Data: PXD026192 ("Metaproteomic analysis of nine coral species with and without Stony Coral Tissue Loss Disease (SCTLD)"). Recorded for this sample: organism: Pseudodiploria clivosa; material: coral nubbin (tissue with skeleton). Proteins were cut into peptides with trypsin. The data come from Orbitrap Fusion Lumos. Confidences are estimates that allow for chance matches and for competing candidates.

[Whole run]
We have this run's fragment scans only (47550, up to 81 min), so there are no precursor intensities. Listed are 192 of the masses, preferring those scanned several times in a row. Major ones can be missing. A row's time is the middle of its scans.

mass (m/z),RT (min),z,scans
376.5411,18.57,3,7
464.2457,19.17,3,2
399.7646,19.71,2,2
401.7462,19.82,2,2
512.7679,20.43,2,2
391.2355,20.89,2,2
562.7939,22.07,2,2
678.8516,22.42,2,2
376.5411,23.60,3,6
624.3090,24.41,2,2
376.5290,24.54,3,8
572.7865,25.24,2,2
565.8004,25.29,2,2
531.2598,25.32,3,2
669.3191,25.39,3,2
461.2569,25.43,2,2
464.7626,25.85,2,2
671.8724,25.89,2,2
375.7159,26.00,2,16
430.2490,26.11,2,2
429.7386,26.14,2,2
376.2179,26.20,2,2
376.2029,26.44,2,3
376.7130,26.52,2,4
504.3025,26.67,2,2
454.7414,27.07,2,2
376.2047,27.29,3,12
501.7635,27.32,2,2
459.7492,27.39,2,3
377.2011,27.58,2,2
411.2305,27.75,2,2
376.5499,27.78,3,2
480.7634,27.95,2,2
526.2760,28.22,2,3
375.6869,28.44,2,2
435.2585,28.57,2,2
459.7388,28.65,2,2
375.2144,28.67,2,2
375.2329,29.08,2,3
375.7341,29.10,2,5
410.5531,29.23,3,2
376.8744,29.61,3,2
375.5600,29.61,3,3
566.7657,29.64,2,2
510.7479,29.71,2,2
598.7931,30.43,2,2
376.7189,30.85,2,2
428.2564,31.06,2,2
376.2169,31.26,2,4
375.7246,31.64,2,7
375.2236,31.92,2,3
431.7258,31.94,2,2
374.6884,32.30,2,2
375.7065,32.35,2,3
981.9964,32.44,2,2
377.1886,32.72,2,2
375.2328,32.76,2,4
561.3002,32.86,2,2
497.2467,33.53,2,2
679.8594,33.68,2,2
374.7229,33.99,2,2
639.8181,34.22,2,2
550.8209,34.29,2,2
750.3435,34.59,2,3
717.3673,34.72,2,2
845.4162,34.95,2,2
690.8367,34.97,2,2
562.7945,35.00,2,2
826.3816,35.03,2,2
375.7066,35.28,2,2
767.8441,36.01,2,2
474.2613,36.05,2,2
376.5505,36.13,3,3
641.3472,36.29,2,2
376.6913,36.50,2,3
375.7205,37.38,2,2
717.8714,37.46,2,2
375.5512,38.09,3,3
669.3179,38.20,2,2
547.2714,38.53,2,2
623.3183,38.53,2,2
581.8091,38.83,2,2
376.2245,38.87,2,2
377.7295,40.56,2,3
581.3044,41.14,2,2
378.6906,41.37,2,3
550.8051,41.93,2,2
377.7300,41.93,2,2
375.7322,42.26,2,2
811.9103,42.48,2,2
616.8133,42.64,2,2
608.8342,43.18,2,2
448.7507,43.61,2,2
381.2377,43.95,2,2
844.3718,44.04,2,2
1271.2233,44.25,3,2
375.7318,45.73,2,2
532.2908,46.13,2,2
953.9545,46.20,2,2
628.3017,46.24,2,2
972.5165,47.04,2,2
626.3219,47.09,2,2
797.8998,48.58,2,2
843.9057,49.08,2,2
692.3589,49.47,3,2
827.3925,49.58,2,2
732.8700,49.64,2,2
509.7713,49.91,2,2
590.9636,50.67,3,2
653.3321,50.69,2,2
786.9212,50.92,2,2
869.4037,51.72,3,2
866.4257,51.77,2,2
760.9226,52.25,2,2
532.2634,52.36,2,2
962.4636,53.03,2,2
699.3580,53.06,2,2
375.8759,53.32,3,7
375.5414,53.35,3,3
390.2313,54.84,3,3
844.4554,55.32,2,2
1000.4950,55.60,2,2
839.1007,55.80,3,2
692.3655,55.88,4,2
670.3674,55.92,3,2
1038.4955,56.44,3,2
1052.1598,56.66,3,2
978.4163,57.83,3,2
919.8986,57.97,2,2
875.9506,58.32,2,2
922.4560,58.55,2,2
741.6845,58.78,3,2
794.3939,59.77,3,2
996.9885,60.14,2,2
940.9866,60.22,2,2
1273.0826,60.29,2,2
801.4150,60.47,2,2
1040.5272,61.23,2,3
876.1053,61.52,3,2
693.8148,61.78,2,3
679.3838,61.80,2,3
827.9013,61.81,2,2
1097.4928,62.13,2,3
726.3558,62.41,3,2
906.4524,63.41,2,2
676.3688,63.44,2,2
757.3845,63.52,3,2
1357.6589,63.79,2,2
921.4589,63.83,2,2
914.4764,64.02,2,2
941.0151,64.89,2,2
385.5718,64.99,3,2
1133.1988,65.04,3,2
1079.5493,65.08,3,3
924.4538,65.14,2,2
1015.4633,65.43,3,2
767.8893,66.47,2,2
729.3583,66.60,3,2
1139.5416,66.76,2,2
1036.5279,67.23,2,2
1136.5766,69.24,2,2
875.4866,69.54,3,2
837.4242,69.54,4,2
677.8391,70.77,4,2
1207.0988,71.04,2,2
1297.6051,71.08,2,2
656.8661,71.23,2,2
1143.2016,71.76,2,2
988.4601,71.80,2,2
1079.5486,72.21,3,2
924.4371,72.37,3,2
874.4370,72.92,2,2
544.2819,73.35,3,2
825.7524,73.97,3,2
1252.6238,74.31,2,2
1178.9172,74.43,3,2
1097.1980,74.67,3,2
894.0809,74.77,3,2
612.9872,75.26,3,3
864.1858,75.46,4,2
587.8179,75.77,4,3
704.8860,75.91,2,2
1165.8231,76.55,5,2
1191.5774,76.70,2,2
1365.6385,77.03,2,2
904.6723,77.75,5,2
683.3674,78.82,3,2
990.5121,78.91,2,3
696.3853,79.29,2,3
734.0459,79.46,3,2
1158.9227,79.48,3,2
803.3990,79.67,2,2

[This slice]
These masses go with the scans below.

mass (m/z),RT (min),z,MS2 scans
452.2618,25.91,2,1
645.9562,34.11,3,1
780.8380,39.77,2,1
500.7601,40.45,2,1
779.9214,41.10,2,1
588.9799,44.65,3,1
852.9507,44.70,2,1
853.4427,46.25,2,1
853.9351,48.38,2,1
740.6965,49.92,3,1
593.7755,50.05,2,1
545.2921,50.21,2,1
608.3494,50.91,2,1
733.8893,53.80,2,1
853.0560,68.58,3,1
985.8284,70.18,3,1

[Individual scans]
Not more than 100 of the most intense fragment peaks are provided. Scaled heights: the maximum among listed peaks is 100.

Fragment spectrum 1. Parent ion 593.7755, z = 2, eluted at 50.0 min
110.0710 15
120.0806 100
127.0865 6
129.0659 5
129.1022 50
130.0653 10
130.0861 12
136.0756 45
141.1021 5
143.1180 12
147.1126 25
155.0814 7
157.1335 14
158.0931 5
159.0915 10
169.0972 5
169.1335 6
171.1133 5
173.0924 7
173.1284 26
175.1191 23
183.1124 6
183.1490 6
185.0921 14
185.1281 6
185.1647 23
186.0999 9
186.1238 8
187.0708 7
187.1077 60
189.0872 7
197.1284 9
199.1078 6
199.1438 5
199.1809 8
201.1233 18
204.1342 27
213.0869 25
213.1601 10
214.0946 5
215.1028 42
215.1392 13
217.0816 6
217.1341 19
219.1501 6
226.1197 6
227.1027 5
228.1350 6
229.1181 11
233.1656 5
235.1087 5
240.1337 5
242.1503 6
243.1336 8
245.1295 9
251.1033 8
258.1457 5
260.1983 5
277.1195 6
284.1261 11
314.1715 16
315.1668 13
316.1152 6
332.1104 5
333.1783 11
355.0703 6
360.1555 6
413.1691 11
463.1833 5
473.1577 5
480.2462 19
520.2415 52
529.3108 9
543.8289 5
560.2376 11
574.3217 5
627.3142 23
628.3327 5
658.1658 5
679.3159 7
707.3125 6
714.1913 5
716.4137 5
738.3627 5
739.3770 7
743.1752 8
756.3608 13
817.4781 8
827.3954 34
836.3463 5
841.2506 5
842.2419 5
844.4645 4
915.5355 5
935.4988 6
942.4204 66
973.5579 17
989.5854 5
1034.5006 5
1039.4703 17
Candidate peptides:
- FPDAEFFQ[Deamidated]GK - 99%
Matched peaks:
* 147.1126 = y1
* 204.1342 = y2
* 333.1783 = y3
* 480.2462 = y4
* 627.3142 = y5
* 756.3608 = y6
* 827.3954 = y7
* 942.4204 = y8
* 1039.4703 = y9
* 520.2415 = y9++
* 245.1295 = b2
* 360.1555 = b3
* 560.2376 = b5
* 707.3125 = b6
* 129.1022 = y1-H2O
* 130.0861 = y1-NH3
* 186.1238 = y2-H2O
* 187.1077 = y2-NH3
* 315.1668 = y3-H2O
* 217.1341 = a2
* 284.1261 = int PDA
* 316.1152 = int DAE
* 413.1691 = int PDAE
* 463.1833 = int DAEF
* 120.0806 = Imm-F

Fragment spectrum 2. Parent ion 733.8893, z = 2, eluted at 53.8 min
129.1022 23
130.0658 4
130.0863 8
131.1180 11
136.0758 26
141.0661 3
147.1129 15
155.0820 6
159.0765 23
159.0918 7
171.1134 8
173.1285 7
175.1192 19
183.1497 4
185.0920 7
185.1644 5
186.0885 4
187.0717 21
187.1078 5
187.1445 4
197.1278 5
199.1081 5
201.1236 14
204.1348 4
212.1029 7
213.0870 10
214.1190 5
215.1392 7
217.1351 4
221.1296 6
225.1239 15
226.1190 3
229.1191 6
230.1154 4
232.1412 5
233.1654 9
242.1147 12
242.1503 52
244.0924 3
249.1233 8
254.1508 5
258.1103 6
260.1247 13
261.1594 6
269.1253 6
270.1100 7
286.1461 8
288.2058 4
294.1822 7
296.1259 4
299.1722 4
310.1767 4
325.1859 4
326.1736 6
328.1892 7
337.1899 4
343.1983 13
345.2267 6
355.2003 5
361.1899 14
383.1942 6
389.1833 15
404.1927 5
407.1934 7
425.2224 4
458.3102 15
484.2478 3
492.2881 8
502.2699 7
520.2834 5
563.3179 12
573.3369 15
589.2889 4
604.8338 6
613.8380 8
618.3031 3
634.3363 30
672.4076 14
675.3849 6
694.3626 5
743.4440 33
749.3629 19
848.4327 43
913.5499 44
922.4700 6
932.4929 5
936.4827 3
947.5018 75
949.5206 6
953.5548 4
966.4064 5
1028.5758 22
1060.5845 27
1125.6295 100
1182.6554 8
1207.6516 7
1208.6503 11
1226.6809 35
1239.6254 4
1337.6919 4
Candidate peptides:
- TGTFIVVDSMLQR - 99%
Matched peaks:
* 175.1192 = y1
* 634.3363 = y5
* 749.3629 = y6
* 848.4327 = y7
* 947.5018 = y8
* 1060.5845 = y9
* 1207.6516 = y10
* 159.0765 = b2
* 260.1247 = b3
* 407.1934 = b4
* 520.2834 = b5
* 141.0661 = b2-H2O
* 242.1147 = b3-H2O
* 389.1833 = b4-H2O
* 502.2699 = b5-H2O

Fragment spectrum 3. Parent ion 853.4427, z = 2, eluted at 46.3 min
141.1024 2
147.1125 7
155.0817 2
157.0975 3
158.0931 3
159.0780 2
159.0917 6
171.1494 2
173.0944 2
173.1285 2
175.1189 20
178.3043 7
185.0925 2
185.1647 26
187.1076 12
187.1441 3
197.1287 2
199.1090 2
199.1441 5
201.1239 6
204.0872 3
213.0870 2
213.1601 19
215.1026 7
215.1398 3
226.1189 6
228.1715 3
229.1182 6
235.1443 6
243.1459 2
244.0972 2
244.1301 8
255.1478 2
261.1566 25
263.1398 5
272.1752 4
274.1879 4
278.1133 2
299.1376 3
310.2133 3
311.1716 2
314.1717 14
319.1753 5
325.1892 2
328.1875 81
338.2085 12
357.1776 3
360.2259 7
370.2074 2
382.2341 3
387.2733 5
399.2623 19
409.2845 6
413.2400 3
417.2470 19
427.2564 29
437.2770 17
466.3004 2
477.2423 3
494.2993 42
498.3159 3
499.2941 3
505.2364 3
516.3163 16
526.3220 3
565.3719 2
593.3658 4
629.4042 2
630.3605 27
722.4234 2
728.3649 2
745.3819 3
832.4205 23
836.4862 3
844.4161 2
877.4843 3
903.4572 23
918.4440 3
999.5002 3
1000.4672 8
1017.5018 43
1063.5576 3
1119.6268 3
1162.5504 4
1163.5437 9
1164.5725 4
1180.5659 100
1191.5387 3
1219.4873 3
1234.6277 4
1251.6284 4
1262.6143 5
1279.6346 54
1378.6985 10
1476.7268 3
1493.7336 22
Candidate peptides:
- VIDVVYNASN[Deamidated]NELVR - 95%
- VIDVVYNASNN[Deamidated]ELVR - 5%
The doubt is over which residue is modified.
Matched peaks for the first candidate:
* 175.1189 = y1
* 274.1879 = y2
* 387.2733 = y3
* 516.3163 = y4
* 630.3605 = y5
* 745.3819 = y6
* 832.4205 = y7
* 903.4572 = y8
* 1017.5018 = y9
* 1180.5659 = y10
* 1279.6346 = y11
* 1378.6985 = y12
* 1493.7336 = y13
* 213.1601 = b2
* 328.1875 = b3
* 427.2564 = b4
* 526.3220 = b5
* 158.0931 = y1-NH3
* 499.2941 = y4-NH3
* 728.3649 = y6-NH3
* 1000.4672 = y9-NH3
* 1162.5504 = y10-H2O
* 1163.5437 = y10-NH3
* 1262.6143 = y11-NH3
* 185.1647 = a2
* 399.2623 = a4
* 159.0780 = int AS
* 171.1494 = int VV-CO
* 187.1076 = int DV-CO
* 199.1441 = int VV
* 201.1239 = int ID-CO
* 215.1026 = int DV
* 229.1182 = int ID
* 235.1443 = int VY-CO
* 263.1398 = int VY
* 278.1133 = int YN
* 314.1717 = int DVV
* 357.1776 = int NEL

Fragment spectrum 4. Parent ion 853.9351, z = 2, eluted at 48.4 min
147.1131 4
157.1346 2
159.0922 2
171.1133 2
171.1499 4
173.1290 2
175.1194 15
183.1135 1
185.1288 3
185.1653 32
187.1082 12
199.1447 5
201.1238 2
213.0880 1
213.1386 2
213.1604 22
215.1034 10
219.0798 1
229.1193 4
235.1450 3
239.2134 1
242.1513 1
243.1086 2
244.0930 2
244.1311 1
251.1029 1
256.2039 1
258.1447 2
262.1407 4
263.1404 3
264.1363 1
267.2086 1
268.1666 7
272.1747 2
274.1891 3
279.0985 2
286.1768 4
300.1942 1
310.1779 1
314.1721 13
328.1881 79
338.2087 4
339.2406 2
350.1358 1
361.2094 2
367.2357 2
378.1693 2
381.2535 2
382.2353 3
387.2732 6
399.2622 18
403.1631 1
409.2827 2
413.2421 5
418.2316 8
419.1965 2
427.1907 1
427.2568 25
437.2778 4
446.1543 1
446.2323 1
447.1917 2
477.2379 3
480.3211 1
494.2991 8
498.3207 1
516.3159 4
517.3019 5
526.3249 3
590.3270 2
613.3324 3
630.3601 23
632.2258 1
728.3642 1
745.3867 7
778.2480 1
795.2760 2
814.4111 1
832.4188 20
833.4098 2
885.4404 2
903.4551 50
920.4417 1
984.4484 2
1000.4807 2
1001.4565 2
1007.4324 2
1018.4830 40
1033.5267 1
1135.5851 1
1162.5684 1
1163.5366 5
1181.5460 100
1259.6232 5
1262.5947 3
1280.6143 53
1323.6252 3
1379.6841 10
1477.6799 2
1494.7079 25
Relative to scan 3, this peptide measures about 0.98 Da heavier. Shared peaks include that scan's y1, y2, y3, y4, y5, y6, y7 and y8. Shifted by that mass: that scan's y9 to 1018.4830, y10 to 1181.5460, y11 to 1280.6143, y12 to 1379.6841, y13 to 1494.7079.
Candidate peptides:
- VIDVVYN[Deamidated]ASN[Deamidated]NELVR - 99%
Matched peaks:
* 175.1194 = y1
* 274.1891 = y2
* 387.2732 = y3
* 516.3159 = y4
* 630.3601 = y5
* 745.3867 = y6
* 832.4188 = y7
* 903.4551 = y8
* 1018.4830 = y9
* 1181.5460 = y10
* 1280.6143 = y11
* 1379.6841 = y12
* 1494.7079 = y13
* 213.1604 = b2
* 328.1881 = b3
* 427.2568 = b4
* 526.3249 = b5
* 613.3324 = y5-NH3
* 728.3642 = y6-NH3
* 814.4111 = y7-H2O
* 885.4404 = y8-H2O
* 1000.4807 = y9-H2O
* 1001.4565 = y9-NH3
* 1163.5366 = y10-H2O
* 1262.5947 = y11-H2O
* 1477.6799 = y13-NH3
* 310.1779 = b3-H2O
* 185.1653 = a2
* 300.1942 = a3
* 399.2622 = a4
* 171.1499 = int VV-CO
* 187.1082 = int DV-CO
* 199.1447 = int VV
* 201.1238 = int ID-CO
* 215.1034 = int DV
* 229.1193 = int ID
* 235.1450 = int VY-CO
* 244.0930 = int NE
* 251.1029 = int YN[Deamidated]-CO
* 263.1404 = int VY
* 279.0985 = int YN[Deamidated]
* 314.1721 = int DVV
* 350.1358 = int YN[Deamidated]A
* 378.1693 = int VYN[Deamidated]
* 446.1543 = int SN[Deamidated]NE
* 477.2379 = int DVVY

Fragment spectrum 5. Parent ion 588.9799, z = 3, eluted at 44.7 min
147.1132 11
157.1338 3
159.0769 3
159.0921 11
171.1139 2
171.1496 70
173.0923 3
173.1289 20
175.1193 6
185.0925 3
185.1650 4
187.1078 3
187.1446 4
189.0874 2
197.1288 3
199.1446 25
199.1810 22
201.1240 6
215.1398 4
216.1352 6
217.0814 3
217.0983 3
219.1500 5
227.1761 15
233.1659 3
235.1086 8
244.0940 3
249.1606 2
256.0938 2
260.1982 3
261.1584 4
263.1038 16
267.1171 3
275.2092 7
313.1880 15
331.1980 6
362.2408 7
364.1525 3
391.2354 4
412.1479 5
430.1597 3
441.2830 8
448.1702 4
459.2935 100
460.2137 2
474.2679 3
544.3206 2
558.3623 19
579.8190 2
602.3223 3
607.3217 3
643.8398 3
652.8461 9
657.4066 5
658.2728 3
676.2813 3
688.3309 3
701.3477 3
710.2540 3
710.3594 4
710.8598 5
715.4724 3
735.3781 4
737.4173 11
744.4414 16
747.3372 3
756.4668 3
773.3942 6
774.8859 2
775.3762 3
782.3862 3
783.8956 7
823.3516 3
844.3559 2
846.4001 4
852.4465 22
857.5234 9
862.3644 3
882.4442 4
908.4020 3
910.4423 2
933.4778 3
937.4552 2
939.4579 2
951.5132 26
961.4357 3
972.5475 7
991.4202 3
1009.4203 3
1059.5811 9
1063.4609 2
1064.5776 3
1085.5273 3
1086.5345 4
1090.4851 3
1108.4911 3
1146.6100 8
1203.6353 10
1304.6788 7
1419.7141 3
Candidate peptides:
- VVFDTGSSN[Deamidated]LWVPSKK - 99%
Matched peaks:
* 147.1132 = y1
* 275.2092 = y2
* 362.2408 = y3
* 459.2935 = y4
* 558.3623 = y5
* 744.4414 = y6
* 857.5234 = y7
* 972.5475 = y8
* 1059.5811 = y9
* 1146.6100 = y10
* 1203.6353 = y11
* 602.3223 = y11++
* 1304.6788 = y12
* 652.8461 = y12++
* 1419.7141 = y13
* 710.3594 = y13++
* 783.8956 = y14++
* 199.1446 = b2
* 908.4020 = b9
* 441.2830 = y4-H2O
* 643.8398 = y12-H2O++
* 774.8859 = y14-H2O++
* 688.3309 = b7-H2O
* 171.1496 = a2
* 159.0769 = int TG
* 185.0925 = int PS
* 189.0874 = int DT-CO
* 197.1288 = int VP
* 216.1352 = int SK
* 217.0814 = int DT
* 235.1086 = int FD-CO
* 263.1038 = int FD
* 313.1880 = int PSK
* 364.1525 = int FDT
* 159.0921 = Imm-W
* 710.8598 = y13++ isotope

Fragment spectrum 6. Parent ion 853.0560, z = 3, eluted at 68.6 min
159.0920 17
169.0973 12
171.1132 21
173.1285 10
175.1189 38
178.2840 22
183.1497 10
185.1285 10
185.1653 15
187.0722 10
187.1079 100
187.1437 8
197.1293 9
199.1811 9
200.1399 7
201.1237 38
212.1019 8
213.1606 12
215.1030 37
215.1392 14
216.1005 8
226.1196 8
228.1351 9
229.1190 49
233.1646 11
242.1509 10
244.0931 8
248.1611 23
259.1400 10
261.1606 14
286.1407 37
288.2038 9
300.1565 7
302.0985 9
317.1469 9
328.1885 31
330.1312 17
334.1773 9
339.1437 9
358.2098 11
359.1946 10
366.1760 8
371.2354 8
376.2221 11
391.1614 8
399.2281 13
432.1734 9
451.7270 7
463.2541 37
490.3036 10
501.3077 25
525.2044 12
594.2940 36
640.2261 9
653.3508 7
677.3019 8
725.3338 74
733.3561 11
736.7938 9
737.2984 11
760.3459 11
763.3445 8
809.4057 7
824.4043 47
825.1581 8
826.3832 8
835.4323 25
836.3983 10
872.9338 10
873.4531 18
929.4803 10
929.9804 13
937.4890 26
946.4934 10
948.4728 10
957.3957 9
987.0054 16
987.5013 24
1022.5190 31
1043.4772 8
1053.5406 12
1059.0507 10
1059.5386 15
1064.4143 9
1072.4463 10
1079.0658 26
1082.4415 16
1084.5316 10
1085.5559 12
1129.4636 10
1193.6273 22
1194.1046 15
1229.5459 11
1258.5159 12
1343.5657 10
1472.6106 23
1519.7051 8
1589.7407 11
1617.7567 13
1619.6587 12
Candidate peptides:
- DVDADGSGHIDFNEFLVMMSQTK isolated at M+1 - 99%
Matched peaks:
* 248.1611 = y2
* 376.2221 = y3
* 463.2541 = y4
* 594.2940 = y5
* 725.3338 = y6
* 824.4043 = y7
* 937.4890 = y8
* 1589.7407 = y13
* 215.1030 = b2
* 330.1312 = b3
* 1082.4415 = b11
* 1343.5657 = b13
* 1472.6106 = b14
* 736.7938 = b14++
* 1619.6587 = b15
* 358.2098 = y3-H2O
* 359.1946 = y3-NH3
* 187.1079 = a2
* 244.0931 = int ADG
* 286.1407 = int VDA
* 302.0985 = int DAD
* 317.1469 = int SQT
* 339.1437 = int GSGH
* 366.1760 = int HID
* 391.1614 = int FNE
* 737.2984 = b14++ isotope

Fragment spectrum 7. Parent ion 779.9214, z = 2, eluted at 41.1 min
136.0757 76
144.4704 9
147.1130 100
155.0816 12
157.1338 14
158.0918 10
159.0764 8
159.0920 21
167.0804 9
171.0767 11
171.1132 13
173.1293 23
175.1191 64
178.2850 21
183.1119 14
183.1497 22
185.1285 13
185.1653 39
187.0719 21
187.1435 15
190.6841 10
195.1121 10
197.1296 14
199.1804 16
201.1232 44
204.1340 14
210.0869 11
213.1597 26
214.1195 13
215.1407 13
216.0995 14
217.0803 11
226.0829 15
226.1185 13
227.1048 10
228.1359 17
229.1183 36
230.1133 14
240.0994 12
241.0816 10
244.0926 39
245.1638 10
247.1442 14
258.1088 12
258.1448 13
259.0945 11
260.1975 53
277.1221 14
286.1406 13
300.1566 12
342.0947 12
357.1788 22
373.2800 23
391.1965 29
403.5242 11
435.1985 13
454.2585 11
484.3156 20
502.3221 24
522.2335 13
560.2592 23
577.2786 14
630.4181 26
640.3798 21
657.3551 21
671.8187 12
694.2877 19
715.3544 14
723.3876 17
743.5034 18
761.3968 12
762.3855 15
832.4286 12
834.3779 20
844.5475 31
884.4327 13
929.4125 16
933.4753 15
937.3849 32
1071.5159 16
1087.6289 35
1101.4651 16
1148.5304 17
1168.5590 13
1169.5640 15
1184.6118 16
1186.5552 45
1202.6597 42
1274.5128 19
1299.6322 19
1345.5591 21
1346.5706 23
Candidate peptides:
- LDQDNETLKEILK - 99%
Matched peaks:
* 147.1130 = y1
* 260.1975 = y2
* 373.2800 = y3
* 502.3221 = y4
* 630.4181 = y5
* 743.5034 = y6
* 844.5475 = y7
* 1087.6289 = y9
* 1202.6597 = y10
* 723.3876 = y12++
* 229.1183 = b2
* 357.1788 = b3
* 929.4125 = b8
* 1186.5552 = b10
* 1299.6322 = b11
* 484.3156 = y4-H2O
* 657.3551 = y11-NH3++
* 1168.5590 = b10-H2O
* 201.1232 = a2
* 1169.5640 = b10-H2O isotope

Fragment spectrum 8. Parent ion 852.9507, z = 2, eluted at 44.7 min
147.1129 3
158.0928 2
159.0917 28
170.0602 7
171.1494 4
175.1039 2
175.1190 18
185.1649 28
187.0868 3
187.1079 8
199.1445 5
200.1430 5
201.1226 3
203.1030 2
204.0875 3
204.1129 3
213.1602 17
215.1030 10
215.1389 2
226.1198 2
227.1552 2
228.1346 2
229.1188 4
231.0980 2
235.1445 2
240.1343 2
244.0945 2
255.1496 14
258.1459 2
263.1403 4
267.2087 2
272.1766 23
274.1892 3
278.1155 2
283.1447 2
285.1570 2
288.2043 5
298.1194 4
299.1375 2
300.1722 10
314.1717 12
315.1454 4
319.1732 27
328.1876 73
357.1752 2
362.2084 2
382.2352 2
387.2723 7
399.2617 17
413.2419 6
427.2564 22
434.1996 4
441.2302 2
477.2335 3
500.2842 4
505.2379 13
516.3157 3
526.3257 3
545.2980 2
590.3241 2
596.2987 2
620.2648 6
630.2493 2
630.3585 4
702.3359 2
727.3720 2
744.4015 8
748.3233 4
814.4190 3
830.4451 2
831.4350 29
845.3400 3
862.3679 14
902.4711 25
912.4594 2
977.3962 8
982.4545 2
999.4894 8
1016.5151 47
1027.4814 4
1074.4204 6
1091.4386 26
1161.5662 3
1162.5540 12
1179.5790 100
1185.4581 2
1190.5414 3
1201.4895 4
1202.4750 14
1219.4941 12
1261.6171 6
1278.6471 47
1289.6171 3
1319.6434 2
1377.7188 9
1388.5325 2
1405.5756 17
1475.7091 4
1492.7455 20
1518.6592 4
Relative to scan 3, this peptide measures about 0.98 Da lighter. Shared peaks include scan 3's b3, b4, b5, y1, y2, y3, y4 and y5. Moved by the same mass: that scan's y6 to 744.4015, y7 to 831.4350, y8 to 902.4711, y9 to 1016.5151, y10 to 1179.5790.
Candidate peptides:
- VIDVVYNASNNELVR - 99%
Matched peaks:
* 175.1190 = y1
* 274.1892 = y2
* 387.2723 = y3
* 516.3157 = y4
* 630.3585 = y5
* 744.4015 = y6
* 831.4350 = y7
* 902.4711 = y8
* 1016.5151 = y9
* 1179.5790 = y10
* 1278.6471 = y11
* 1377.7188 = y12
* 1492.7455 = y13
* 213.1602 = b2
* 328.1876 = b3
* 427.2564 = b4
* 526.3257 = b5
* 158.0928 = y1-NH3
* 727.3720 = y6-NH3
* 999.4894 = y9-NH3
* 1161.5662 = y10-H2O
* 1162.5540 = y10-NH3
* 1261.6171 = y11-NH3
* 1475.7091 = y13-NH3
* 185.1649 = a2
* 399.2617 = a4
* 171.1494 = int VV-CO
* 187.1079 = int DV-CO
* 199.1445 = int VV
* 201.1226 = int ID-CO
* 215.1030 = int DV
* 229.1188 = int ID
* 235.1445 = int VY-CO
* 244.0945 = int NE
* 263.1403 = int VY
* 278.1155 = int YN
* 314.1717 = int DVV
* 357.1752 = int NEL
* 362.2084 = int VVY
* 477.2335 = int DVVY

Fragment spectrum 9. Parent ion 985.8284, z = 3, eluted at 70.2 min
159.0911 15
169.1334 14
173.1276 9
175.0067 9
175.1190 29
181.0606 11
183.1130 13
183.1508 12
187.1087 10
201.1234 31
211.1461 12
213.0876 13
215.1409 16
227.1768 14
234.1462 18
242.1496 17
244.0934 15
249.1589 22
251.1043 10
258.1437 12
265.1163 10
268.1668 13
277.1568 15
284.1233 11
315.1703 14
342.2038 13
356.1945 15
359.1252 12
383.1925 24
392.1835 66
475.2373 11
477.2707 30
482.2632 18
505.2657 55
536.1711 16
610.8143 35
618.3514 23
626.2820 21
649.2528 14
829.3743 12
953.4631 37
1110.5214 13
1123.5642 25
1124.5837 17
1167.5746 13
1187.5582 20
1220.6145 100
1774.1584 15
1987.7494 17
Candidate peptides:
- IYDTILQNLTDMAELPGINEDLTFSK isolated at M+1 - 50%
- IYDTILQN[Deamidated]LTDMAELPGINEDLTFSK - 30%
- IYDTILQ[Deamidated]NLTDMAELPGINEDLTFSK - 10%
Either deamidation, or the instrument picked a heavier isotope.
Matched peaks for the first candidate:
* 234.1462 = y2
* 482.2632 = y4
* 953.4631 = y8
* 1123.5642 = y10
* 1220.6145 = y11
* 610.8143 = y11++
* 277.1568 = b2
* 392.1835 = b3
* 249.1589 = a2
* 268.1668 = int LPG
* 356.1945 = int LQN
* 626.2820 = int PGINED

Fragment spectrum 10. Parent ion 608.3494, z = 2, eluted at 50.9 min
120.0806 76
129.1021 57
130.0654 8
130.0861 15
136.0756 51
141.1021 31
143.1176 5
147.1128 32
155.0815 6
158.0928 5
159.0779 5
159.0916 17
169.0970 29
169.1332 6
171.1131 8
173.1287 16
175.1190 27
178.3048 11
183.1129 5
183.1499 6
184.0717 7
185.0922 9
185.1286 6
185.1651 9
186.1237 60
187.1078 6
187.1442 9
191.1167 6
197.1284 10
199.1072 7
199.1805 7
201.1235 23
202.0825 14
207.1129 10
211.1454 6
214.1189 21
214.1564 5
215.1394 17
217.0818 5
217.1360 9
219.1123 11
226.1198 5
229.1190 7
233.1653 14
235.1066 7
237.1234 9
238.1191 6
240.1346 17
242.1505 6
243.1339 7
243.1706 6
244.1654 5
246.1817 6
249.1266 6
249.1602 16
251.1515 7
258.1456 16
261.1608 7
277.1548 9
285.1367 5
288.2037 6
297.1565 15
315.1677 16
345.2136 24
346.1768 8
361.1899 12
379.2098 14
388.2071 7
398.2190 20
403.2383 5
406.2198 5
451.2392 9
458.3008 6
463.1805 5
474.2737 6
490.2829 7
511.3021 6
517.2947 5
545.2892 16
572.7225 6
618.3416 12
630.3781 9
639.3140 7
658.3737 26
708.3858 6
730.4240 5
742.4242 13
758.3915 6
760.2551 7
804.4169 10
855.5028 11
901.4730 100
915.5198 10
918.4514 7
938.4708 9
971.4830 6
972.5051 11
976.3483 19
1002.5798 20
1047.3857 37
Candidate peptides:
- NVFLFHIPTK - 99%
Matched peaks:
* 147.1128 = y1
* 345.2136 = y3
* 458.3008 = y4
* 742.4242 = y6
* 855.5028 = y7
* 1002.5798 = y8
* 214.1189 = b2
* 361.1899 = b3
* 474.2737 = b4
* 758.3915 = b6
* 129.1021 = y1-H2O
* 130.0861 = y1-NH3
* 186.1237 = a2
* 398.2190 = int LFH
* 511.3021 = int LFHI
* 545.2892 = int FLFH
* 120.0806 = Imm-F

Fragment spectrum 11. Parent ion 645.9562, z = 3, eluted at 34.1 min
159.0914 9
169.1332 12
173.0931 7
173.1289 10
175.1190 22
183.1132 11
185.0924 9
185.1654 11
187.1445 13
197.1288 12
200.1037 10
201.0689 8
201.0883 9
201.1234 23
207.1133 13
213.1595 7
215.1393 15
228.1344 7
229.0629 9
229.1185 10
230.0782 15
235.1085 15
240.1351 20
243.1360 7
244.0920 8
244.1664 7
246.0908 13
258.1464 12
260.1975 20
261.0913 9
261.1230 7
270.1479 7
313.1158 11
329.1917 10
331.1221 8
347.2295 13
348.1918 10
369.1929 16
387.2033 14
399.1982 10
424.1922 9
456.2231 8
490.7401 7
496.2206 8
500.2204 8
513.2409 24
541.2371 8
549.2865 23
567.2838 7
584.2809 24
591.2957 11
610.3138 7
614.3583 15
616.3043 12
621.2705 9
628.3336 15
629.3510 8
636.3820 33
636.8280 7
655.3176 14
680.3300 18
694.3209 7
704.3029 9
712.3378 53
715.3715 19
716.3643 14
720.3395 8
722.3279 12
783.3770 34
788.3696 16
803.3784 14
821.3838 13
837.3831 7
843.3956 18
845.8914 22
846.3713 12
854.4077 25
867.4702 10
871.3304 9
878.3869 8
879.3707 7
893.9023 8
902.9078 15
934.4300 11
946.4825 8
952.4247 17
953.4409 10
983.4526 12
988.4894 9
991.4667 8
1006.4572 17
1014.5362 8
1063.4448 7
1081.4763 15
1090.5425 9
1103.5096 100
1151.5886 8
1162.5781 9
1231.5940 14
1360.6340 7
Candidate peptides:
- MNDGSAEKPYYMSDSLK - 99%
Matched peaks:
* 260.1975 = y2
* 347.2295 = y3
* 549.2865 = y5
* 680.3300 = y6
* 843.3956 = y7
* 1006.4572 = y8
* 1103.5096 = y9
* 1231.5940 = y10
* 616.3043 = y10++
* 1360.6340 = y11
* 788.3696 = y14++
* 845.8914 = y15++
* 902.9078 = y16++
* 246.0908 = b2
* 837.3831 = y15-NH3++
* 893.9023 = y16-H2O++
* 229.0629 = b2-NH3

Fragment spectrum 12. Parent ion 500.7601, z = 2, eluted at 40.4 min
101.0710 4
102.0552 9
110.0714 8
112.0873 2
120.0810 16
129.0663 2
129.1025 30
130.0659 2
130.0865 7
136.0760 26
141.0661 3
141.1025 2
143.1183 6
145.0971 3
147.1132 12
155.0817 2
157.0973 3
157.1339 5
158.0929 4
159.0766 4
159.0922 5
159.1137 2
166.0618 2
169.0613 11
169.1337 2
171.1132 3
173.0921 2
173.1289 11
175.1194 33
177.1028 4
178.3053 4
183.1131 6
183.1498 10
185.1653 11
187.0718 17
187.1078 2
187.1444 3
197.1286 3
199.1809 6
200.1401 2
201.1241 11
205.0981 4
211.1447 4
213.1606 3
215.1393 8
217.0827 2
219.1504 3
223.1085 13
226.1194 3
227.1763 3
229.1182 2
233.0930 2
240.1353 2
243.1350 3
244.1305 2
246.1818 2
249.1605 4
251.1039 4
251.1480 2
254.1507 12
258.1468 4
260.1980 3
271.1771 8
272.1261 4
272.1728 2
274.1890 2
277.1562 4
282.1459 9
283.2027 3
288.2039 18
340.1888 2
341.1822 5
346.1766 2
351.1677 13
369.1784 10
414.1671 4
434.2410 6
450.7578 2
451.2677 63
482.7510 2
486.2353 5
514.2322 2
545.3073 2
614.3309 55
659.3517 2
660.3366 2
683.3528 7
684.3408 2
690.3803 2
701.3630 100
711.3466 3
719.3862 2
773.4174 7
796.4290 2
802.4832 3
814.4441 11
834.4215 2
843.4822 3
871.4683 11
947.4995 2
Candidate peptides:
- EGLSYYLR - 99%
Matched peaks:
* 175.1194 = y1
* 288.2039 = y2
* 451.2677 = y3
* 614.3309 = y4
* 701.3630 = y5
* 814.4441 = y6
* 871.4683 = y7
* 187.0718 = b2
* 158.0929 = y1-NH3
* 271.1771 = y2-NH3
* 434.2410 = y3-NH3
* 683.3528 = y5-H2O
* 684.3408 = y5-NH3
* 169.0613 = b2-H2O
* 282.1459 = b3-H2O
* 369.1784 = b4-H2O
* 102.0552 = a1
* 159.0766 = a2
* 143.1183 = int GL-CO
* 171.1132 = int GL
* 173.1289 = int LS-CO
* 183.1131 = int LS-H2O
* 201.1241 = int LS
* 223.1085 = int SY-CO
* 233.0930 = int SY-H2O
* 240.1353 = int GLS-H2O
* 249.1605 = int YL-CO
* 251.1039 = int SY
* 258.1468 = int GLS
* 277.1562 = int YL
* 414.1671 = int SYY
* 112.0873 = Imm-R-NH3
* 136.0760 = Imm-Y

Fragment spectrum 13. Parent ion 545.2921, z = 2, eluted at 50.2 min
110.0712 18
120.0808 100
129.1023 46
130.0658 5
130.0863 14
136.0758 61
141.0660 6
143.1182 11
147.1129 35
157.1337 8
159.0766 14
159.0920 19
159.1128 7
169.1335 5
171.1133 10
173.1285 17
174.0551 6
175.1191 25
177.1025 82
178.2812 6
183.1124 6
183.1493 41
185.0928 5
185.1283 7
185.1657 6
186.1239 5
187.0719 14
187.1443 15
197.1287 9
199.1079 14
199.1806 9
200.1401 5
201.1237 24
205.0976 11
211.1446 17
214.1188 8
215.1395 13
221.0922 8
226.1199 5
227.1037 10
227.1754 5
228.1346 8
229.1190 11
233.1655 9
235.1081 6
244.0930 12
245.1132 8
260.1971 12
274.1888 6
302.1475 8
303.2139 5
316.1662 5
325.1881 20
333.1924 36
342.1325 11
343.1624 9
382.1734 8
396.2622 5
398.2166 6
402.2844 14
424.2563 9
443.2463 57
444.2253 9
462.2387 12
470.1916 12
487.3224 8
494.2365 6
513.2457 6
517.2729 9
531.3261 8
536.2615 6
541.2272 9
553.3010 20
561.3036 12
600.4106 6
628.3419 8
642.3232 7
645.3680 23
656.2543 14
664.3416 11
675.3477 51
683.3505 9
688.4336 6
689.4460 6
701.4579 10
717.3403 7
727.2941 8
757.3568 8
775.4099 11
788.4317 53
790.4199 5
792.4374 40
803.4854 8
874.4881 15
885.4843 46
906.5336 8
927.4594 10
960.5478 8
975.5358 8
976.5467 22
Candidate peptides:
- GFPLNVEWK - 99%
Matched peaks:
* 147.1129 = y1
* 333.1924 = y2
* 462.2387 = y3
* 561.3036 = y4
* 675.3477 = y5
* 788.4317 = y6
* 885.4843 = y7
* 443.2463 = y7++
* 205.0976 = b2
* 302.1475 = b3
* 628.3419 = b6
* 129.1023 = y1-H2O
* 130.0863 = y1-NH3
* 316.1662 = y2-NH3
* 444.2253 = y3-H2O
* 177.1025 = a2
* 325.1881 = int PLN
* 343.1624 = int NVE
* 424.2563 = int PLNV
* 553.3010 = int PLNVE
* 120.0808 = Imm-F
* 159.0920 = Imm-W

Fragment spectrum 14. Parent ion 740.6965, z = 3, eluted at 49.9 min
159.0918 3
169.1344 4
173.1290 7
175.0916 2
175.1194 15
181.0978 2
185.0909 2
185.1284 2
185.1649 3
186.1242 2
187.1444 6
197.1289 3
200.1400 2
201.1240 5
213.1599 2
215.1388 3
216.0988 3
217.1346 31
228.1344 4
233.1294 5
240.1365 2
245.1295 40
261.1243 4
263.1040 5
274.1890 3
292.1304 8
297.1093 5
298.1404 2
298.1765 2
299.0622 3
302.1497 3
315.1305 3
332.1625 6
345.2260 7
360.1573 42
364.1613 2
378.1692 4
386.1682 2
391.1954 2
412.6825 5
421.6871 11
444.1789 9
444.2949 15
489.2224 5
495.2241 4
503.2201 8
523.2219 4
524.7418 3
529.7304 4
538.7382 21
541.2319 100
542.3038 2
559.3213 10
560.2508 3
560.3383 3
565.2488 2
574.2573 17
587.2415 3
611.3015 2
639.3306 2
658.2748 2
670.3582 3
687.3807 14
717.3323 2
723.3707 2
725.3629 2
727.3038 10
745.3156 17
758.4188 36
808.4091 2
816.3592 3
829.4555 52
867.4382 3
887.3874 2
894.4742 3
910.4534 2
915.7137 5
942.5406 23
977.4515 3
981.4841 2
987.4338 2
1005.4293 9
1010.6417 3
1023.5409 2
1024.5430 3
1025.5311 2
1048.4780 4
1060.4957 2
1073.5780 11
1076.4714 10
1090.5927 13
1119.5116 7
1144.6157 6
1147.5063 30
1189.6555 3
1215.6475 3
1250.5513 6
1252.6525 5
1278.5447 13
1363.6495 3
Candidate peptides:
- ADRDEASPYAAMLAAQDVAVR - 99%
Matched peaks:
* 175.1194 = y1
* 274.1890 = y2
* 345.2260 = y3
* 444.2949 = y4
* 559.3213 = y5
* 687.3807 = y6
* 758.4188 = y7
* 829.4555 = y8
* 942.5406 = y9
* 1073.5780 = y10
* 1144.6157 = y11
* 1215.6475 = y12
* 587.2415 = b5
* 658.2748 = b6
* 745.3156 = b7
* 421.6871 = b8++
* 1005.4293 = b9
* 503.2201 = b9++
* 1076.4714 = b10
* 538.7382 = b10++
* 1147.5063 = b11
* 574.2573 = b11++
* 1278.5447 = b12
* 670.3582 = y6-NH3
* 727.3038 = b7-H2O
* 412.6825 = b8-H2O++
* 529.7304 = b10-H2O++
* 565.2488 = b11-H2O++
* 1048.4780 = a10
* 1119.5116 = a11
* 1250.5513 = a12
* 185.0909 = int SP
* 185.1284 = int LA
* 233.1294 = int PY-CO
* 261.1243 = int PY
* 315.1305 = int AQD
* 332.1625 = int PYA
* 386.1682 = int AAQD

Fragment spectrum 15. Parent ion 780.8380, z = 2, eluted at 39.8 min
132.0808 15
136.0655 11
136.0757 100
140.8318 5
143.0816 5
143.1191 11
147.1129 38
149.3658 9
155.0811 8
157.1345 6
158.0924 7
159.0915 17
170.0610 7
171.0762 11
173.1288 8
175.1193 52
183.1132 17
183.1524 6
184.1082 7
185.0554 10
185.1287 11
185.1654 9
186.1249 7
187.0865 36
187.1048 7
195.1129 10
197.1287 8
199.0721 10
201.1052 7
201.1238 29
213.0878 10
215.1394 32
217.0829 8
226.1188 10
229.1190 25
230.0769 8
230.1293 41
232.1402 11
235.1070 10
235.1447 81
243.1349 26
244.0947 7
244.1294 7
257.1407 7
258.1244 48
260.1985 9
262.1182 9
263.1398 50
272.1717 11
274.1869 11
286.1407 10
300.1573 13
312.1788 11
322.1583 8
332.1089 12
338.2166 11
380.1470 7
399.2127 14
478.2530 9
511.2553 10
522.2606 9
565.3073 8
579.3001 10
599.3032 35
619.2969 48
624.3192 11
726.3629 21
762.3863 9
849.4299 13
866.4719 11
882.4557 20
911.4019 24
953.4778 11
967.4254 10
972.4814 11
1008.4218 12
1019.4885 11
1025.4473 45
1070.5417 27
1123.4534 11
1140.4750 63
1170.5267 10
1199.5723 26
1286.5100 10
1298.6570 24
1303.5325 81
Candidate peptides:
- AWYDNEYGYSHR - 90%
Matched peaks:
* 175.1193 = y1
* 312.1788 = y2
* 399.2127 = y3
* 619.2969 = y5
* 911.4019 = y7
* 1025.4473 = y8
* 1140.4750 = y9
* 1303.5325 = y10
* 258.1244 = b2
* 158.0924 = y1-NH3
* 1008.4218 = y8-NH3
* 1123.4534 = y9-NH3
* 1286.5100 = y10-NH3
* 230.1293 = a2
* 136.0757 = Imm-Y
* 159.0915 = Imm-W

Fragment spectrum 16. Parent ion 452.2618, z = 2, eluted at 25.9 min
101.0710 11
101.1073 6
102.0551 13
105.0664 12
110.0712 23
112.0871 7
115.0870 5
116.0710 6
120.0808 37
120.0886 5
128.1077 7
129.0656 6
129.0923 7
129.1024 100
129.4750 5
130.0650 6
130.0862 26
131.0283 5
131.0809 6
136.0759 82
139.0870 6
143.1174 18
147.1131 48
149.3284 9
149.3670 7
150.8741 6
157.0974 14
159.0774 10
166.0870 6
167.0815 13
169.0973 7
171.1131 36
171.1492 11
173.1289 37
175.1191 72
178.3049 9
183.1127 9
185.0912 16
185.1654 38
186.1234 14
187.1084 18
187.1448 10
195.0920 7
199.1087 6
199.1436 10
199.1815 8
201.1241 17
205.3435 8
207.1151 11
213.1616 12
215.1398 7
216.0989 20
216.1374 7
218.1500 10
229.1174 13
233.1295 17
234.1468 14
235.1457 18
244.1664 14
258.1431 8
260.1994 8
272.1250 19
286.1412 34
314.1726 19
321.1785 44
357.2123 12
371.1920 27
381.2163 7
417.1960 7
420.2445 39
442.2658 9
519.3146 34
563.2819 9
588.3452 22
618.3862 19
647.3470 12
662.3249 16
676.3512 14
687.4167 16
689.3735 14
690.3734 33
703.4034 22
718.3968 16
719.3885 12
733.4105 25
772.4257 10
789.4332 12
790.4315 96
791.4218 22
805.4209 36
Candidate peptides:
- LGDVVVSSK - 99%
Matched peaks:
* 147.1131 = y1
* 234.1468 = y2
* 321.1785 = y3
* 420.2445 = y4
* 519.3146 = y5
* 618.3862 = y6
* 733.4105 = y7
* 790.4315 = y8
* 171.1131 = b2
* 286.1412 = b3
* 129.1024 = y1-H2O
* 130.0862 = y1-NH3
* 216.1374 = y2-H2O
* 772.4257 = y8-H2O
* 143.1174 = a2
* 258.1431 = a3
* 272.1250 = int GDV
* 314.1726 = int DVV
* 371.1920 = int GDVV
* 101.1073 = Imm-K

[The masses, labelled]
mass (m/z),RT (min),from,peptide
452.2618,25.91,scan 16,LGDVVVSSK
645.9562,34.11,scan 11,MNDGSAEKPYYMSDSLK
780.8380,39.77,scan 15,AWYDNEYGYSHR
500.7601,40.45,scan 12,EGLSYYLR
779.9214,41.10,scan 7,LDQDNETLKEILK
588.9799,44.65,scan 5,VVFDTGSSN[Deamidated]LWVPSKK
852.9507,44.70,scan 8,VIDVVYNASNNELVR
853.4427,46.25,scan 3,VIDVVYNASN[Deamidated]NELVR (site uncertain)
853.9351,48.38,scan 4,VIDVVYN[Deamidated]ASN[Deamidated]NELVR
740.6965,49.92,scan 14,ADRDEASPYAAMLAAQDVAVR
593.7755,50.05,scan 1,FPDAEFFQ[Deamidated]GK
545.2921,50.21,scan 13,GFPLNVEWK
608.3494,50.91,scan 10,NVFLFHIPTK
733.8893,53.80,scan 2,TGTFIVVDSMLQR
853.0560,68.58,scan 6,DVDADGSGHIDFNEFLVMMSQTK isolated at M+1
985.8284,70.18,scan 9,IYDTILQNLTDMAELPGINEDLTFSK isolated at M+1 (uncertain)